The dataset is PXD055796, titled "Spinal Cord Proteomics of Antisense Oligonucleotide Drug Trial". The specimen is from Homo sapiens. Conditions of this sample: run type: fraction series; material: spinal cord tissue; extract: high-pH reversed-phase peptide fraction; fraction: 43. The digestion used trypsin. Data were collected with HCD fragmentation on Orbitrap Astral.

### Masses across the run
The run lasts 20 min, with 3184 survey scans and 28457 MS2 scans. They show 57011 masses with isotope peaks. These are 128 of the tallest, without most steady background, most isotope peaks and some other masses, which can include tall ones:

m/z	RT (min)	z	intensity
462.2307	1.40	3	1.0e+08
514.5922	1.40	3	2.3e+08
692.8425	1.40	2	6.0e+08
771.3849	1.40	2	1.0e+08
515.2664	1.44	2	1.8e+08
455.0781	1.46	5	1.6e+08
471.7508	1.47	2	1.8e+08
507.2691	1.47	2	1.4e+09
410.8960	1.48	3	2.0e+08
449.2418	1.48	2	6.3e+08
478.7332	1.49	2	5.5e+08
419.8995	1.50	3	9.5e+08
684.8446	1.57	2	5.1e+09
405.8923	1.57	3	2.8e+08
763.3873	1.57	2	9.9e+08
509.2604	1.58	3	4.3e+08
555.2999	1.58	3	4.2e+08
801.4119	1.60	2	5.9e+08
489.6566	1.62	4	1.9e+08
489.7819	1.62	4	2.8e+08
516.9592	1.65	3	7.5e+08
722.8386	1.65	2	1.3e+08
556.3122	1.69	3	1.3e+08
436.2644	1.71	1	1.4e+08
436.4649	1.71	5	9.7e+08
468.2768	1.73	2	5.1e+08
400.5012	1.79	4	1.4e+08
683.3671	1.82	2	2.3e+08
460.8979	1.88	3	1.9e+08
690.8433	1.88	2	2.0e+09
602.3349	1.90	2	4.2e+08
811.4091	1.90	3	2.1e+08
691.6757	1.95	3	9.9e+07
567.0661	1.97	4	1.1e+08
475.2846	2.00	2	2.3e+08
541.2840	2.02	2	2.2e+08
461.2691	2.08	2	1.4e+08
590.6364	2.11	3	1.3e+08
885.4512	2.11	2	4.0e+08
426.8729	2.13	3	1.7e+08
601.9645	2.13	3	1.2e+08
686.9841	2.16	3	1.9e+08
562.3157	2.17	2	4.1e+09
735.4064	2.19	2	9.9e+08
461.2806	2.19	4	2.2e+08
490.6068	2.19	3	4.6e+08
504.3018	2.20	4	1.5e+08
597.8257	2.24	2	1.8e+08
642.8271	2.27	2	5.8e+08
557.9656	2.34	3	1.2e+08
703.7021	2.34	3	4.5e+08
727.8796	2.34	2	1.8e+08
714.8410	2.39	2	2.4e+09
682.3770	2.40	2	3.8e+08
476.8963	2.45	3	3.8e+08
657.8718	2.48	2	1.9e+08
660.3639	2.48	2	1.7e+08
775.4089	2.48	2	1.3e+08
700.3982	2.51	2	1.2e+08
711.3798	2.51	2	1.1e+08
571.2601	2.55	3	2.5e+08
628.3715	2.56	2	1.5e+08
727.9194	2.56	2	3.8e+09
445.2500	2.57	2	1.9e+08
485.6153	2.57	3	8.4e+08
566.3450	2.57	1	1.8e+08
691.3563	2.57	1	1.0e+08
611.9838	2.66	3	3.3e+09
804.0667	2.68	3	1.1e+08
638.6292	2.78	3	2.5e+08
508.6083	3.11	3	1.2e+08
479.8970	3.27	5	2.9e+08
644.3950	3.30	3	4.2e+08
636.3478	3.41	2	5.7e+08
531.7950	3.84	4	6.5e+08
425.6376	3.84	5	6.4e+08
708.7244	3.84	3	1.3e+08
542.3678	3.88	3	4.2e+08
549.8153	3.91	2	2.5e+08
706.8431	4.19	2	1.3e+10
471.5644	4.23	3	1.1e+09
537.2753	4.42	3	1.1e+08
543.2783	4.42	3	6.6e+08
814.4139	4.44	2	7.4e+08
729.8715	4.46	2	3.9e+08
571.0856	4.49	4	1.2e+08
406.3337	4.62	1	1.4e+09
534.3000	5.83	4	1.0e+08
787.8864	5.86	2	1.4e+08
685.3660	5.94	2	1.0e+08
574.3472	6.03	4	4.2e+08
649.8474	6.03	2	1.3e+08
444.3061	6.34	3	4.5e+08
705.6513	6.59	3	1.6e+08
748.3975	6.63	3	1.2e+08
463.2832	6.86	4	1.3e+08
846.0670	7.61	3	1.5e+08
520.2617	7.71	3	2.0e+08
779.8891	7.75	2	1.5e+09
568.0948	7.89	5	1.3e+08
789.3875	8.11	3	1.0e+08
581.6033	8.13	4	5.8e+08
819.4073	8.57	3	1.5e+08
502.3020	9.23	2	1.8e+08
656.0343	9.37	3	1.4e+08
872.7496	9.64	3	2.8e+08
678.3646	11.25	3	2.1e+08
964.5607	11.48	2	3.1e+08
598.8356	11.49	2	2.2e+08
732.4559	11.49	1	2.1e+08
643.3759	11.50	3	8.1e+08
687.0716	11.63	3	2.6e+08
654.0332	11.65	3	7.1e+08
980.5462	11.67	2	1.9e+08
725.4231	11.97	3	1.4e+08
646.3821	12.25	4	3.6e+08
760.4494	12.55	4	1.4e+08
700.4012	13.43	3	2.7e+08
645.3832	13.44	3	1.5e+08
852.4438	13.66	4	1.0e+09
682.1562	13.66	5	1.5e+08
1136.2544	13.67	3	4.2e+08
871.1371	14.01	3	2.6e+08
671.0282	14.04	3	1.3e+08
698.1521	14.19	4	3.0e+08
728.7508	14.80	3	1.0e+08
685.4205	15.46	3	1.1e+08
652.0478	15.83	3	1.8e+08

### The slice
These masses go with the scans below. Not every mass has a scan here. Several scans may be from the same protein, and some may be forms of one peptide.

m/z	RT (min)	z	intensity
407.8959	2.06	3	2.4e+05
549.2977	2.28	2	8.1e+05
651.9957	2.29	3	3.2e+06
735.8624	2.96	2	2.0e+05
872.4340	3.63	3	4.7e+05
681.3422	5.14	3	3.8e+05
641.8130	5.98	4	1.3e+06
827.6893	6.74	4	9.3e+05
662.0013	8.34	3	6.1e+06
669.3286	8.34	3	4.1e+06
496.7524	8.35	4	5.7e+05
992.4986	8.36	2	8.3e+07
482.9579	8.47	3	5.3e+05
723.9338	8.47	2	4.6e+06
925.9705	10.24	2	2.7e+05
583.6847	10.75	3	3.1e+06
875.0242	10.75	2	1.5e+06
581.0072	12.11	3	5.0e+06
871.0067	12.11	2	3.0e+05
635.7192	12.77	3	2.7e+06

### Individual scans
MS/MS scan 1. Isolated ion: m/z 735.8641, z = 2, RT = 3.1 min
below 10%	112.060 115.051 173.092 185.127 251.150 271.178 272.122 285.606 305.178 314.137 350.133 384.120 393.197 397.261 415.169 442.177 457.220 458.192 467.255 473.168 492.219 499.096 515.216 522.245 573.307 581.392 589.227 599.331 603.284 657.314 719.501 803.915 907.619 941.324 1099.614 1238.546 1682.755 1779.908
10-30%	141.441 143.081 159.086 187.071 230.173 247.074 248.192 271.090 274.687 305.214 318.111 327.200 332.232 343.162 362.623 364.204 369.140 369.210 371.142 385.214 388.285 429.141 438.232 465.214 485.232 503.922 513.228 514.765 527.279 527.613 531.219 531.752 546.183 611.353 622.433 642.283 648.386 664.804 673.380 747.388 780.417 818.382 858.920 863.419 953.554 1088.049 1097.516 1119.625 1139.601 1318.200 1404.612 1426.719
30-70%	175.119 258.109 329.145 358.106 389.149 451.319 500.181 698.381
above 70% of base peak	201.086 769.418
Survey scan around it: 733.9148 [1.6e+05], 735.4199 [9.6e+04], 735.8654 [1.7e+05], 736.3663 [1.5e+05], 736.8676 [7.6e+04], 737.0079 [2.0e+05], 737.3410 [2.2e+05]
Putative IDs: {"AEMDAAIASC(cam)K(tmtpro)": "99%"}
Labelled peaks: a2 (173.092), b2 (201.086), int(DAA) (258.109), tag ion (305.214), int(MDA) (318.111), int(AAIA) (327.200), int(MDAA) (389.149), b4-H2O (429.141), y1 (451.319), b5-H2O (500.181), b6 (589.227), y2 (611.353), y3 (698.381), y4 (769.418), y8 (1139.601)

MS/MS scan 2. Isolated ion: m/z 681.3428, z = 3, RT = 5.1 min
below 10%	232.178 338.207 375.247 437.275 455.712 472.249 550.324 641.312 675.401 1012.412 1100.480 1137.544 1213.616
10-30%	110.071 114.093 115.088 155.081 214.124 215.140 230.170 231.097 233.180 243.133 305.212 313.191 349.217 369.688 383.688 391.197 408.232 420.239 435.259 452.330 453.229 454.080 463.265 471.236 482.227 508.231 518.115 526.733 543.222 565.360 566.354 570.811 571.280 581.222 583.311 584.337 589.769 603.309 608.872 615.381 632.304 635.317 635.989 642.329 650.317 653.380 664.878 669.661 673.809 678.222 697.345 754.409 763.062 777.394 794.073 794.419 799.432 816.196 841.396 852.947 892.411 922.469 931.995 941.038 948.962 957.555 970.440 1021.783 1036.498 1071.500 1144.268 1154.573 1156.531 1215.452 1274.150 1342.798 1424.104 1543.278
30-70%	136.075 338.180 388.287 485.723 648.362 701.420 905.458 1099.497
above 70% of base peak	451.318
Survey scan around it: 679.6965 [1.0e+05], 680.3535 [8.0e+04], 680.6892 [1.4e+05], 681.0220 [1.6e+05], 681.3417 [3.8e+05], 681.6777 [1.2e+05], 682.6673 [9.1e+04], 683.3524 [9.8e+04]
Putative IDs: {"(tmtpro)-DYNSGEELESYK(tmtpro)": "99%"}
Labelled peaks: Y immonium (136.075), tag ion (305.212), b1 (420.239), y1 (451.318), y5-H2O++ (463.265), b3 (697.345), y3 (701.420), b5 (841.396), b6 (970.440), b7 (1099.497)

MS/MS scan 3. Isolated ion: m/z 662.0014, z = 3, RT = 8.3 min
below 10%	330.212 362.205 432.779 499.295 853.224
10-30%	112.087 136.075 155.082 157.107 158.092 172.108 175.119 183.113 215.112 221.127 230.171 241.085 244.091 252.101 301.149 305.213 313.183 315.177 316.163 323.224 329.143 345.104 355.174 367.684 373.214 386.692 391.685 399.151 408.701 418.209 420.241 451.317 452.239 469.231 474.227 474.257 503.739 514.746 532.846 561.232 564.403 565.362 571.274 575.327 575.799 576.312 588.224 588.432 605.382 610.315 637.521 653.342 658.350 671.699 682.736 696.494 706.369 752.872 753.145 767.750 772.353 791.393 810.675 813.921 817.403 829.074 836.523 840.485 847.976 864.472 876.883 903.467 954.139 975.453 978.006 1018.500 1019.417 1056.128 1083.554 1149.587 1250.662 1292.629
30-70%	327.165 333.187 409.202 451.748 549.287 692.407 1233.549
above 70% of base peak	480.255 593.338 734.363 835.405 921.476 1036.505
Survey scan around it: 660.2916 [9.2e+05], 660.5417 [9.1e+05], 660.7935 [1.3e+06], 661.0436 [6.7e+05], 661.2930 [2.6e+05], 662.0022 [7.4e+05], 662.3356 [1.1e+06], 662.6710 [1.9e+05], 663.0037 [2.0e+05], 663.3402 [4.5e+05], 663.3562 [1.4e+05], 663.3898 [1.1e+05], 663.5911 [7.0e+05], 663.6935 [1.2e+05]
Putative IDs: {"(tmtpro)-DENATLDGGDVLFTGR": "99%"}
Labelled peaks: R-NH3 immonium (112.087), y1-H2O (157.107), y1-NH3 (158.092), y1 (175.119), y2-NH3 (215.112), int(EN) (244.091), tag ion (305.213), y3-H2O (315.177), y3-NH3 (316.163), int(GGDV) (329.143), y3 (333.187), int(DGGD) (345.104), int(LFT) (362.205), b1 (420.241), y9-H2O++ (452.239), y4 (480.255), b2 (549.287), y5-H2O (575.327), y5-NH3 (576.312), y5 (593.338), y6 (692.407), a4 (706.369), b4 (734.363), b5-H2O (817.403), b5 (835.405), y9-H2O (903.467), y9 (921.476), y10-H2O (1018.500), y10 (1036.505), y11 (1149.587)

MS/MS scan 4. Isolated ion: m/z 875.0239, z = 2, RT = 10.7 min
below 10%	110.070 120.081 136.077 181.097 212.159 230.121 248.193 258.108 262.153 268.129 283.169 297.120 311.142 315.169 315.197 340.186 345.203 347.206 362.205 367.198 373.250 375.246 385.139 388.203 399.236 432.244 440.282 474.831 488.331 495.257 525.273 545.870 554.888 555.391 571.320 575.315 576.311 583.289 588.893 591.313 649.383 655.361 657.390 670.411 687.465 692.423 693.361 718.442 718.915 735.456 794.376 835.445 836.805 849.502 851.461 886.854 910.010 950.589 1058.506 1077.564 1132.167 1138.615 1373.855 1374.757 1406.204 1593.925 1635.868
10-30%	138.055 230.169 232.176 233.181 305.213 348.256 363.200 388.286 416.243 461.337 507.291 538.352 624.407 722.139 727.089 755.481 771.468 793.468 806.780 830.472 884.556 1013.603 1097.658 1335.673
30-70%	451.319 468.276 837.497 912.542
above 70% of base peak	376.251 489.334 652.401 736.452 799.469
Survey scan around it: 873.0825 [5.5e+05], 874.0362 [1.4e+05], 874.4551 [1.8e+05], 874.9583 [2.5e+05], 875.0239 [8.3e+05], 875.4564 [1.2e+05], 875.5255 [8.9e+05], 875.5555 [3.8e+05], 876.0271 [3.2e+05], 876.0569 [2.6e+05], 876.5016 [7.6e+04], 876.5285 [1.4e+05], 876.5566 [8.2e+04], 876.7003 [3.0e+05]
Putative IDs: {"(tmtpro)-ALYFITPTSK(tmtpro)": "99%"}
Labelled peaks: F immonium (120.081), Y immonium (136.077), tag ion (305.213), a1 (348.256), int(FIT) (362.205), b1 (376.251), y1 (451.319), a2 (461.337), b2 (489.334), int(YFIT) (525.273), y2 (538.352), a3 (624.407), b3 (652.401), y4-H2O (718.442), y4 (736.452), a4 (771.468), b4 (799.469), y5 (837.497), a5 (884.556), b5 (912.542), y6 (950.589), b6 (1013.603), y7 (1097.658)

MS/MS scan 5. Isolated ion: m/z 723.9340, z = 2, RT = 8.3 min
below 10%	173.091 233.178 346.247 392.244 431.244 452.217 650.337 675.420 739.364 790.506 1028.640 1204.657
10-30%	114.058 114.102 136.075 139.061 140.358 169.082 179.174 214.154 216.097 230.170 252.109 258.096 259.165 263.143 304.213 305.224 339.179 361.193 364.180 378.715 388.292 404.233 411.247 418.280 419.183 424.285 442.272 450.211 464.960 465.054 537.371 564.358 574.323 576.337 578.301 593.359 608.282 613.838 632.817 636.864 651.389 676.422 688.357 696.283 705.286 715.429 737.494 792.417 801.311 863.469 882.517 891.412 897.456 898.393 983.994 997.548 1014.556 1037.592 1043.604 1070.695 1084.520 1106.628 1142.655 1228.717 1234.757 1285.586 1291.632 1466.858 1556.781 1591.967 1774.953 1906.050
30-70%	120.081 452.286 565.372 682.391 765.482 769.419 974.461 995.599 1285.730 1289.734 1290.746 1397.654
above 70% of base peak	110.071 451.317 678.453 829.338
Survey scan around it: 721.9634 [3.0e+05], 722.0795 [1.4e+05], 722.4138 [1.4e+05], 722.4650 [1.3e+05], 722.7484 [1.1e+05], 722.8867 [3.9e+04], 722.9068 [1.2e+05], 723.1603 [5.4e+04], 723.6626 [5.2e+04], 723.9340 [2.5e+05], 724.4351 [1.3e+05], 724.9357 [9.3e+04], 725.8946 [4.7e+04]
Putative IDs: {"(tmtpro)-FLISAC(cam)K(tmtpro)": "95%"}
Labelled peaks: F immonium (120.081), a1 (424.285), y1 (451.317), b1 (452.286), a2 (537.371), b2 (565.372), b3 (678.453), y3 (682.391), prec-NH3++ (715.429), a4 (737.494), b4 (765.482), y4 (769.419), y5 (882.517), y6 (995.599)

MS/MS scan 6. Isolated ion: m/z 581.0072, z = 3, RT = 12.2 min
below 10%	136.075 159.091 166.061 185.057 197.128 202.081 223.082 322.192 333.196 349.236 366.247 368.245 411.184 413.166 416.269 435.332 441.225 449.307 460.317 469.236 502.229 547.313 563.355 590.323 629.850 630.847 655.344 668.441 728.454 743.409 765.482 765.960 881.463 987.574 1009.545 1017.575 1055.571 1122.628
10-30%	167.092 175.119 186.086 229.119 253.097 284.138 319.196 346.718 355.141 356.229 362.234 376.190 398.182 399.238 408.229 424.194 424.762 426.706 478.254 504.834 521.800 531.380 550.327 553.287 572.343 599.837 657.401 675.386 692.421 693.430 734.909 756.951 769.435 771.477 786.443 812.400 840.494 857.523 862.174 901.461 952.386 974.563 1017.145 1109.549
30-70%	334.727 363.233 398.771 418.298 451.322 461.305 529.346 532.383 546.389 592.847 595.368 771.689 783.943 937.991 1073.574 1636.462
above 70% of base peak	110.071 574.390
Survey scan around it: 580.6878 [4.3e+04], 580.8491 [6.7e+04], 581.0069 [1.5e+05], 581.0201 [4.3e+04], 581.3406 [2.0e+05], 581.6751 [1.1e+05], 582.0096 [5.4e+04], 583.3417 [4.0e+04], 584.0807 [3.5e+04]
Putative IDs: {"(tmtpro)-LLHGVMEQLGIAR": "99%"}
Labelled peaks: H immonium (110.071), y1 (175.119), b3++ (334.727), b4++ (363.233), y4-NH3 (399.238), y4 (416.269), b1 (418.298), int(MEQL) (502.229), y5 (529.346), b2 (531.380), y6 (657.401), b3 (668.441), b12++ (783.943), y7 (786.443), y10-H2O (1055.571), y10 (1073.574)

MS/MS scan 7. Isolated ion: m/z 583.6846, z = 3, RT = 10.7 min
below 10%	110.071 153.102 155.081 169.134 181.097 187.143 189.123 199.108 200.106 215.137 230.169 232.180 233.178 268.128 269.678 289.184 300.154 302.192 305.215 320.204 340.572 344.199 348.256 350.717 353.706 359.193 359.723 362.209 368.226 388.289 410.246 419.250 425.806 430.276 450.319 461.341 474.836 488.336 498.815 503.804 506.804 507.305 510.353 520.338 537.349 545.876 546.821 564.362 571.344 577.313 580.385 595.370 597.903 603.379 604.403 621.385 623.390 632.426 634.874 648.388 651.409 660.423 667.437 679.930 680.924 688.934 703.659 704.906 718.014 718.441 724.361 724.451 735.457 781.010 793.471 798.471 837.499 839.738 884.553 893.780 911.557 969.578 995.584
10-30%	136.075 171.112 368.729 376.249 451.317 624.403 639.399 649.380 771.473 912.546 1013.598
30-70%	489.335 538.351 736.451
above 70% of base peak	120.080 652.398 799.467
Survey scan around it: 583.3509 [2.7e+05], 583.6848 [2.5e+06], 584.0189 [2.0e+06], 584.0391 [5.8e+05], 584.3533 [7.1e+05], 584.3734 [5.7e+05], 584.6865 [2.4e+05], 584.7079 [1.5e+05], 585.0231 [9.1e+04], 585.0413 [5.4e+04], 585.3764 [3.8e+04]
The same neutral mass as scan 4, in a different charge state and at about the same time. Shared peaks include scan 4's b3, b4, b5, b6, y1, y2, y4 and y5.
Putative IDs: {"(tmtpro)-ALYFITPTSK(tmtpro)": "99%"}
Labelled peaks: F immonium (120.080), Y immonium (136.075), int(TP-CO) (171.112), int(TP-H2O) (181.097), int(IT-CO) (187.143), int(TP) (199.108), int(IT) (215.137), y2++ (269.678), int(TPT) (300.154), tag ion (305.215), y3++ (320.204), int(FIT-H2O) (344.199), a1 (348.256), y4-H2O++ (359.723), int(FIT) (362.209), y4++ (368.729), b1 (376.249), y5-H2O++ (410.246), y5++ (419.250), y1 (451.317), a2 (461.341), b2 (489.335), y2-H2O (520.338), y2 (538.351), y3-H2O (621.385), a3 (624.403), y3 (639.399), b3 (652.398), y4-H2O (718.441), y4 (736.451), a4 (771.473), b4 (799.467), y5 (837.499), a5 (884.553), b5 (912.546), b6-H2O (995.584), b6 (1013.598)

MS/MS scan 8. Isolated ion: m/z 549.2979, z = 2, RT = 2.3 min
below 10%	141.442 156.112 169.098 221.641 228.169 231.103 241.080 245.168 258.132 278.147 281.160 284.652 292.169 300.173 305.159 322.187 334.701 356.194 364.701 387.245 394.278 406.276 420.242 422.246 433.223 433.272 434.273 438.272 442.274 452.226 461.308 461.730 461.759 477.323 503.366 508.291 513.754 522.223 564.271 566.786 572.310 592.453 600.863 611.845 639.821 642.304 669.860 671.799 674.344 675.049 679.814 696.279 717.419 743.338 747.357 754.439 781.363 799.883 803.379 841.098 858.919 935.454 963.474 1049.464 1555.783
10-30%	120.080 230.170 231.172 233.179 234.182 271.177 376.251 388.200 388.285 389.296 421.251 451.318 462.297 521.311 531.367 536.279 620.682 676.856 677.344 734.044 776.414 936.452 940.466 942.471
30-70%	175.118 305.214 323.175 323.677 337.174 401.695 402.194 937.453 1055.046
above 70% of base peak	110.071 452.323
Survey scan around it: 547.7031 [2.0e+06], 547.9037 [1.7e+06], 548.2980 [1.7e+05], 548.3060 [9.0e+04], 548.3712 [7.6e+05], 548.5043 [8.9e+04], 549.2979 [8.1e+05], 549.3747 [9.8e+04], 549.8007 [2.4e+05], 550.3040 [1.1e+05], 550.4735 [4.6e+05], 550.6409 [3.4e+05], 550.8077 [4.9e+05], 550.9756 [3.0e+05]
Putative IDs: {"(tmtpro)-AEGDVFR": "60%"}
Labelled peaks: F immonium (120.080), y1 (175.118), y2-NH3 (305.159), tag ion (305.214), y2 (322.187), b1 (376.251), y3 (421.251), y4 (536.279), b4 (677.344), b5 (776.414)

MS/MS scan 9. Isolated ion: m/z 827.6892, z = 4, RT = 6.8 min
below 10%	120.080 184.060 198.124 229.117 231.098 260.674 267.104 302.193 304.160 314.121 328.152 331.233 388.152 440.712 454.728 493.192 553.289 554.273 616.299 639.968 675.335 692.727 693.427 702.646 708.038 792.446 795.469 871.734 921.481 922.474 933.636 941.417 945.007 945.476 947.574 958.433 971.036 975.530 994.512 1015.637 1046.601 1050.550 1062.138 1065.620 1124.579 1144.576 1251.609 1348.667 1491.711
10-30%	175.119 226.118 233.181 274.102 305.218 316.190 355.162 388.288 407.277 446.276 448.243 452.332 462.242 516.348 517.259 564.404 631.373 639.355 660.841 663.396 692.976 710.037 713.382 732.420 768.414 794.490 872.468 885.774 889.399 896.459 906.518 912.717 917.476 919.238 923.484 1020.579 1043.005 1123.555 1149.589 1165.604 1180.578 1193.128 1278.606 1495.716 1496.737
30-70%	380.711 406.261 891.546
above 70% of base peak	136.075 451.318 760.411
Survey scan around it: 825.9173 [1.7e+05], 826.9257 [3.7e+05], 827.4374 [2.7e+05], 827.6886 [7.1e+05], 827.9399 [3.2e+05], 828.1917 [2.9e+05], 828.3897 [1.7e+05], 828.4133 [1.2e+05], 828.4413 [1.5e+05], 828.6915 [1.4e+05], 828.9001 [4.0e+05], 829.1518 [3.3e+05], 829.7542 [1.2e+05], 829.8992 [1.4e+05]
Putative IDs: {"(tmtpro)-TPQEYAEGSVEETK(tmtpro)EEPTEIK(tmtpro) via the M+1 peak": "99%"}
Labelled peaks: Y immonium (136.075), int(EGS) (274.102), int(EPT) (328.152), int(PQE) (355.162), b1 (406.261), y5++ (446.276), y1 (451.318), int(EYAE) (493.192), y2 (564.404), b3 (631.373), int(ETK(tmtpro)) (663.396), a4 (732.420), b4 (760.411), int(EETK(tmtpro)) (792.446), y4 (794.490), y5 (891.546), y10++ (906.518), b5 (923.484), y11++ (971.036), b6 (994.512), y6 (1020.579), b7 (1123.555), b8 (1180.578), b10-H2O (1348.667), b11 (1495.716)

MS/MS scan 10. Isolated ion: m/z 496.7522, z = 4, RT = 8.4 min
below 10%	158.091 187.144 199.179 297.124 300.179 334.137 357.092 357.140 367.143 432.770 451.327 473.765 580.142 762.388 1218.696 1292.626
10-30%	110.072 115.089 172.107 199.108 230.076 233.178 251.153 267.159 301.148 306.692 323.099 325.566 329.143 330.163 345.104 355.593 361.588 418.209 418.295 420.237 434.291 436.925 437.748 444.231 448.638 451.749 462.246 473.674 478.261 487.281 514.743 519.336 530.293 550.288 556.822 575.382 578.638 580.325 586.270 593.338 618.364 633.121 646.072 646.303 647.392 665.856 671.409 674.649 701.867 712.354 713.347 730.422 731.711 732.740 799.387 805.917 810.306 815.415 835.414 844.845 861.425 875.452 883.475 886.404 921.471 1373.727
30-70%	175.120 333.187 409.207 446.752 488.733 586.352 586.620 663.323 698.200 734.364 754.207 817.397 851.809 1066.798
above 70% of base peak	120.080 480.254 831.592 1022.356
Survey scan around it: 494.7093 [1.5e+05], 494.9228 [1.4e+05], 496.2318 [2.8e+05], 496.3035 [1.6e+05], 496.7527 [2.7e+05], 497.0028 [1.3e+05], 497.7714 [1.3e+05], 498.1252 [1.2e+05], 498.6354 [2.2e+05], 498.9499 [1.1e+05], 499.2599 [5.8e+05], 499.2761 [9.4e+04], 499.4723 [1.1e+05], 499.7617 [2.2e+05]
The same neutral mass as scan 3, at another charge and at about the same time. The peaks in common include scan 3's b1, b4, b5, y1, y3, y4, y5 and y9.
Putative IDs: {"(tmtpro)-DENATLDGGDVLFTGR": "99%"}
Labelled peaks: F immonium (120.080), y1-NH3 (158.091), y1 (175.120), int(DGG) (230.076), int(GGDV) (329.143), int(TLD) (330.163), y3 (333.187), int(DGGD) (345.104), b1 (420.237), y4-H2O (462.246), y4 (480.254), y5 (593.338), b3-NH3 (646.303), b3 (663.323), b4 (734.364), b5-H2O (817.397), b5 (835.414), y9 (921.471)

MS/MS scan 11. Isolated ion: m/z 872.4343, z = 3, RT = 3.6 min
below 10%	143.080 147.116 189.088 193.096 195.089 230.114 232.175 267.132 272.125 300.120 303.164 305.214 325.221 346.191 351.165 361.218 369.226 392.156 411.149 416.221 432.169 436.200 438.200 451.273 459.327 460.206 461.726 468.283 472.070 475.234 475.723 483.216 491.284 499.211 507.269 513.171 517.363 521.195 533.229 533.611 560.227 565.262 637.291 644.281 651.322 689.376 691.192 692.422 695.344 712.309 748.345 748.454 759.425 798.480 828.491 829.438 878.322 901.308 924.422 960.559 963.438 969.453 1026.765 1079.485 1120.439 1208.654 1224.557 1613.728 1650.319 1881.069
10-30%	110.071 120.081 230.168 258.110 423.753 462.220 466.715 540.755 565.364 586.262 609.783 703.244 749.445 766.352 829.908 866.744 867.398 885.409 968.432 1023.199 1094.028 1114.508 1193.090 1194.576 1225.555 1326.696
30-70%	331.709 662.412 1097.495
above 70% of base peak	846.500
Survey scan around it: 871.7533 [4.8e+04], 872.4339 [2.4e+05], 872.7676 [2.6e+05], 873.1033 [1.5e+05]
Putative IDs: {"(tmtpro)-SDGSDTTEQESTNLPSPNK(tmtpro)": "99%"}
Labelled peaks: tag ion (305.214), y3++ (331.709), y5++ (423.753), int(ESTN) (432.169), b2 (507.269), y2 (565.364), b4 (651.322), y3 (662.412), b5-H2O (748.345), y4 (749.445), b5 (766.352), y5-H2O (828.491), y5 (846.500), prec-NH3+++ (866.744), b6 (867.398), b7 (968.432), b8-H2O (1079.485), b8 (1097.495), b9 (1225.555)

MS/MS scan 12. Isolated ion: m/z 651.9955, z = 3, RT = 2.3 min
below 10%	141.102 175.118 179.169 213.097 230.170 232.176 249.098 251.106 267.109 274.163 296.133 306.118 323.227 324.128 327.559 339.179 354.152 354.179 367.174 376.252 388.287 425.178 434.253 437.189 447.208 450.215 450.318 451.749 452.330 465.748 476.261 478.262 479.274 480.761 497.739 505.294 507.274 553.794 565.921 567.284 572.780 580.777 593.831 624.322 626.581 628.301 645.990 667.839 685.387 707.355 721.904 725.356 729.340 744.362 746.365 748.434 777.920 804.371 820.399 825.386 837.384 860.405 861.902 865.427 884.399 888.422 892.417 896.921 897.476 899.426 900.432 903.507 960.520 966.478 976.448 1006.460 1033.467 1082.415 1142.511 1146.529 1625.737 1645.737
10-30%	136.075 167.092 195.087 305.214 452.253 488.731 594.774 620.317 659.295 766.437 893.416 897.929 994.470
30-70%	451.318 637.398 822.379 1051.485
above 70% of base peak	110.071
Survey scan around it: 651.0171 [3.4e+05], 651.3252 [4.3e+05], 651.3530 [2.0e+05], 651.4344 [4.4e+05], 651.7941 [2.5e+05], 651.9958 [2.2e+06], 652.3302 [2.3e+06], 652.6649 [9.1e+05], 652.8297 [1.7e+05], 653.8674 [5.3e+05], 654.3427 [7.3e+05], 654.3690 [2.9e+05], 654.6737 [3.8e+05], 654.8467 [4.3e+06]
Putative IDs: {"(tmtpro)-AEDSDATGHEWK(tmtpro)": "99%"}
Labelled peaks: H immonium (110.071), int(GH-CO) (167.092), int(GH) (195.087), int(HE-H2O) (249.098), int(HE) (267.109), int(TGH) (296.133), tag ion (305.214), int(GHE-H2O) (306.118), int(GHE) (324.128), int(ATGH) (367.174), b1 (376.252), int(TGHE) (425.178), y1 (451.318), y4++ (452.253), y5++ (480.761), b2 (505.294), b9++ (594.774), b3 (620.317), y8++ (624.322), y2 (637.398), prec-H2O+++ (645.990), b10++ (659.295), y9++ (667.839), b4 (707.355), y10++ (725.356), y3-H2O (748.434), y3 (766.437), b5-H2O (804.371), b5 (822.379), a6 (865.427), b6 (893.416), y4 (903.507), y5 (960.520), b7-H2O (976.448), b7 (994.470), b8-H2O (1033.467), b8 (1051.485)

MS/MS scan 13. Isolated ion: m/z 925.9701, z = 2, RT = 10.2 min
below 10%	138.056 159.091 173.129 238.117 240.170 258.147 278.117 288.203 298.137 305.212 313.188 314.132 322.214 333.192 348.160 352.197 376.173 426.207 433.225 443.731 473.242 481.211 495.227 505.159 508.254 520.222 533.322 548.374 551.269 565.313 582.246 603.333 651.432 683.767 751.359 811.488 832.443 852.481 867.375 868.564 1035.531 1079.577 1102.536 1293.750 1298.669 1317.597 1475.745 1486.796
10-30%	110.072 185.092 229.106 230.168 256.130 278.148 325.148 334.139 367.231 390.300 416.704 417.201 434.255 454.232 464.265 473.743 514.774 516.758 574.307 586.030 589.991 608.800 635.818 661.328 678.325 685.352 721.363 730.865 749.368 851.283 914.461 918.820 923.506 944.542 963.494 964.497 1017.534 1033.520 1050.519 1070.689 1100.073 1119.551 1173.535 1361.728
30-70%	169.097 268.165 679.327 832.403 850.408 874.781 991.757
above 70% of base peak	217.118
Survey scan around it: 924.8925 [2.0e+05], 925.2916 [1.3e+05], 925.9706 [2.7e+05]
Putative IDs: {"(tmtpro)-EEDATLSSPAVVMPT": "99%"}
Labelled peaks: y2 (217.118), int(SPA-H2O) (238.117), int(SPA) (256.130), int(PAV) (268.165), tag ion (305.212), y3 (348.160), int(PAVV) (367.231), b1 (434.255), b3 (678.325), a4 (721.363), b4 (749.368), b5-H2O (832.403), b5 (850.408), b6 (963.494), b7 (1050.519), b8-H2O (1119.551)

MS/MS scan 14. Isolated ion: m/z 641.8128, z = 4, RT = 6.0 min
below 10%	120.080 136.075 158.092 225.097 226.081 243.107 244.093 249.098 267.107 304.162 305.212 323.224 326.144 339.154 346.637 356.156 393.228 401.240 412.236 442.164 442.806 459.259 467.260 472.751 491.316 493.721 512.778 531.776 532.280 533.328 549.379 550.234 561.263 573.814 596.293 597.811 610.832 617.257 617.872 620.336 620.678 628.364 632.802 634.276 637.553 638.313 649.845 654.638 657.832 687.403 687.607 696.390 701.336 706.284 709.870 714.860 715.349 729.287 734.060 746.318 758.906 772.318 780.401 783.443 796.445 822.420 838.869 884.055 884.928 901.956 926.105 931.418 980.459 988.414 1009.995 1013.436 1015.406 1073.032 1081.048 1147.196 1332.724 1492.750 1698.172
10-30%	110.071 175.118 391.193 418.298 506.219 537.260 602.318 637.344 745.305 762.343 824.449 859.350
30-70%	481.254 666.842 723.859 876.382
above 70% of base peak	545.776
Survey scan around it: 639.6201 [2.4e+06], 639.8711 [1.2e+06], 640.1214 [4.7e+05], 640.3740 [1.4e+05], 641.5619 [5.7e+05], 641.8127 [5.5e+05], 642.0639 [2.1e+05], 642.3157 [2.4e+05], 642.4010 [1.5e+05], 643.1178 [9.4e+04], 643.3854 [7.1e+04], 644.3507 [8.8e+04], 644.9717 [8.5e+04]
Putative IDs: {"(tmtpro)-LDYQHEIENLQNQQDSER via the M+1 peak": "99%"}
Labelled peaks: H immonium (110.071), Y immonium (136.075), y1-NH3 (158.092), y1 (175.118), int(EN-H2O) (226.081), int(QN) (243.107), int(EN) (244.093), int(HE-H2O) (249.098), int(HE) (267.107), y2 (304.162), tag ion (305.212), y3 (391.193), b1 (418.298), b5-NH3++ (472.751), b5++ (481.254), y8-H2O++ (493.721), y4 (506.219), b2 (533.328), b6-NH3++ (537.260), b6++ (545.776), b7++ (602.318), y5-NH3 (617.257), y5 (634.276), b8-H2O++ (657.832), b8++ (666.842), b3 (696.390), b9-H2O++ (714.860), b9-NH3++ (715.349), b9++ (723.859), y6-NH3 (745.305), y6 (762.343), b10++ (780.401), a4 (796.445), b4 (824.449), y7-NH3 (859.350), y7 (876.382)

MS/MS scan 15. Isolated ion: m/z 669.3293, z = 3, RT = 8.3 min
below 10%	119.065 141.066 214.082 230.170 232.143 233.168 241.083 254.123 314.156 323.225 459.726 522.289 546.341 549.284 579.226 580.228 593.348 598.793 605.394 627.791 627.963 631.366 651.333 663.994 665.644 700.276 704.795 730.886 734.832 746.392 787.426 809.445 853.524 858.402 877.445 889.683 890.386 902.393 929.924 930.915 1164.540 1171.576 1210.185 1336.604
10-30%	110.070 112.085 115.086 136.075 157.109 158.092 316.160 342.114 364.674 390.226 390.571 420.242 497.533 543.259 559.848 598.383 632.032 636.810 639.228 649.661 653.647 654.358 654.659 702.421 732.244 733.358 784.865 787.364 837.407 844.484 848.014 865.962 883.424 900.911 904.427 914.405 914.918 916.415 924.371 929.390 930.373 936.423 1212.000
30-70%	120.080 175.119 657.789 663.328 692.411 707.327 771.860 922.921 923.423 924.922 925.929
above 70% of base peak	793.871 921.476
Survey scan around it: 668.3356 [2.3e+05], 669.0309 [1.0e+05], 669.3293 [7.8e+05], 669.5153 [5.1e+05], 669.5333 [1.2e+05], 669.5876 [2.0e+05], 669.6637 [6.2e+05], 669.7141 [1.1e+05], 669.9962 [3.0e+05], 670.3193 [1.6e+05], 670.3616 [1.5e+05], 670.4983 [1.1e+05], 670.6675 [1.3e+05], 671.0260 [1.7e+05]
Relative to scan 3, the neutral mass is about 21.98 Da heavier. Shared peaks include that scan's b1, b2, y1, y5, y6 and y9. Moved by the same mass: that scan's y11 to 1171.576.
Putative IDs: {"(tmtpro)-DENATLDGGDVLFTGR plus a sodium ion in place of a proton (+21.982 Da), site not determined": "90%"}
Labelled peaks: R-NH3 immonium (112.085), F immonium (120.080), y1-H2O (157.109), y1-NH3 (158.092), y1 (175.119), y2 (232.143), y3-NH3 (316.160), b1 (420.242), b2 (549.284), y5 (593.348), y12++ (636.810), b3 (663.328), y6 (692.411), y15-H2O++ (784.865), y15++ (793.871), y9 (921.476), y11 (1171.576)

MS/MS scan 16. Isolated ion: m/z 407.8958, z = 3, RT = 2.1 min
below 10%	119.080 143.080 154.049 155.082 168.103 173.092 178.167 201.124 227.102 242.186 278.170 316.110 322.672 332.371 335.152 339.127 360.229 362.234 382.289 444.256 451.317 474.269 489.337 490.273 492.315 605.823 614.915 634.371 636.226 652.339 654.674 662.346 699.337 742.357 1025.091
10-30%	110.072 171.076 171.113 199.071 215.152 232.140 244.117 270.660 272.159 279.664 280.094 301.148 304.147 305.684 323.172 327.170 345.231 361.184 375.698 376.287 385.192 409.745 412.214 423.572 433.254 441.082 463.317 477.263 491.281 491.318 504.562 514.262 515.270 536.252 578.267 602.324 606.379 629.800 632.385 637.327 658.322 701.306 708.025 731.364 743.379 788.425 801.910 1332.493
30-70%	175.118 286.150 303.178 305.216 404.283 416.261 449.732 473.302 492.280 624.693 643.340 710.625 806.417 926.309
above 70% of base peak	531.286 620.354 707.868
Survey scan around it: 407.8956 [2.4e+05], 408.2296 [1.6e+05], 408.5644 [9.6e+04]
Putative IDs: {"(tmtpro)-VSEADIQR": "99%"}
Labelled peaks: y1 (175.118), y2-NH3 (286.150), y2 (303.178), tag ion (305.216), int(EAD) (316.110), a1 (376.287), b1 (404.283), y3 (416.261), a2 (463.317), b2-H2O (473.302), b2 (491.318), y4-NH3 (514.262), y4 (531.286), y5 (602.324), b3 (620.354), y6 (731.364), b5 (806.417)

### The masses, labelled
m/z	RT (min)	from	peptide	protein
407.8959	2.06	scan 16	(tmtpro)-VSEADIQR	SCG5
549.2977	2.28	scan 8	(tmtpro)-AEGDVFR (uncertain)	ALDH6A1, if the peptide is right
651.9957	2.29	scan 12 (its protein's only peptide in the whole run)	(tmtpro)-AEDSDATGHEWK(tmtpro)	ANK1 (rests on one peptide)
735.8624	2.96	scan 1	AEMDAAIASC(cam)K(tmtpro)	ALDH6A1
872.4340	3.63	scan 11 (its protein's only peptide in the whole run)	(tmtpro)-SDGSDTTEQESTNLPSPNK(tmtpro)	CRYBG3 (rests on one peptide)
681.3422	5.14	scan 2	(tmtpro)-DYNSGEELESYK(tmtpro)	STRAP
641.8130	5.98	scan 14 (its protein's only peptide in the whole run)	(tmtpro)-LDYQHEIENLQNQQDSER via the M+1 peak	CLIP1 (rests on one peptide)
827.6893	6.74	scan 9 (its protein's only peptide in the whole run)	(tmtpro)-TPQEYAEGSVEETK(tmtpro)EEPTEIK(tmtpro) via the M+1 peak	CRYBG3 (rests on one peptide)
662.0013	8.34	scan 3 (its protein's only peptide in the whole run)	(tmtpro)-DENATLDGGDVLFTGR	DDAH1 (rests on one peptide)
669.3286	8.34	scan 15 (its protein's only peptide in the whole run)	(tmtpro)-DENATLDGGDVLFTGR with a sodium ion in place of a proton (+21.982 Da) (unlocalised)	DDAH1 (rests on one peptide)
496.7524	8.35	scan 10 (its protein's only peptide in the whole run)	(tmtpro)-DENATLDGGDVLFTGR	DDAH1 (rests on one peptide)
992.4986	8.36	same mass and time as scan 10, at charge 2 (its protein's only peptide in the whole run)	(tmtpro)-DENATLDGGDVLFTGR	DDAH1 (rests on one peptide)
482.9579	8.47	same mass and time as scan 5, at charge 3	(tmtpro)-FLISAC(cam)K(tmtpro)	STRAP
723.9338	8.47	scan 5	(tmtpro)-FLISAC(cam)K(tmtpro)	STRAP
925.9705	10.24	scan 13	(tmtpro)-EEDATLSSPAVVMPT	ALDH6A1
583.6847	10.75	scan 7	(tmtpro)-ALYFITPTSK(tmtpro)	STXBP3
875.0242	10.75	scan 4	(tmtpro)-ALYFITPTSK(tmtpro)	STXBP3
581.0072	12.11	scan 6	(tmtpro)-LLHGVMEQLGIAR	SCG5
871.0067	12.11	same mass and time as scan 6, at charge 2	(tmtpro)-LLHGVMEQLGIAR	SCG5
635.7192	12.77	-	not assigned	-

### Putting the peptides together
- Scans 1 and 13: 2 peptides of Methylmalonate-semialdehyde/malonate-semialdehyde dehydrogenase [acylating], mitochondrial (ALDH6A1, Q02252). These scans cover residues 77-87 and 518-532 of its 535 residues. Scan 8 may belong here too.
- Scans 2 and 5: 2 peptides of Serine-threonine kinase receptor-associated protein (STRAP, Q9Y3F4). These scans cover residues 31-37 and 251-262 of its 350 residues.
- Scans 6 and 16: 2 peptides of Neuroendocrine protein 7B2 (SCG5, P05408). These scans cover residues 35-55 of its 212 residues.
- Scans 9 and 11: 2 peptides of Very large A-kinase anchor protein (CRYBG3, Q68DQ2). These scans cover residues 442-460 and 1895-1915 of its 2970 residues.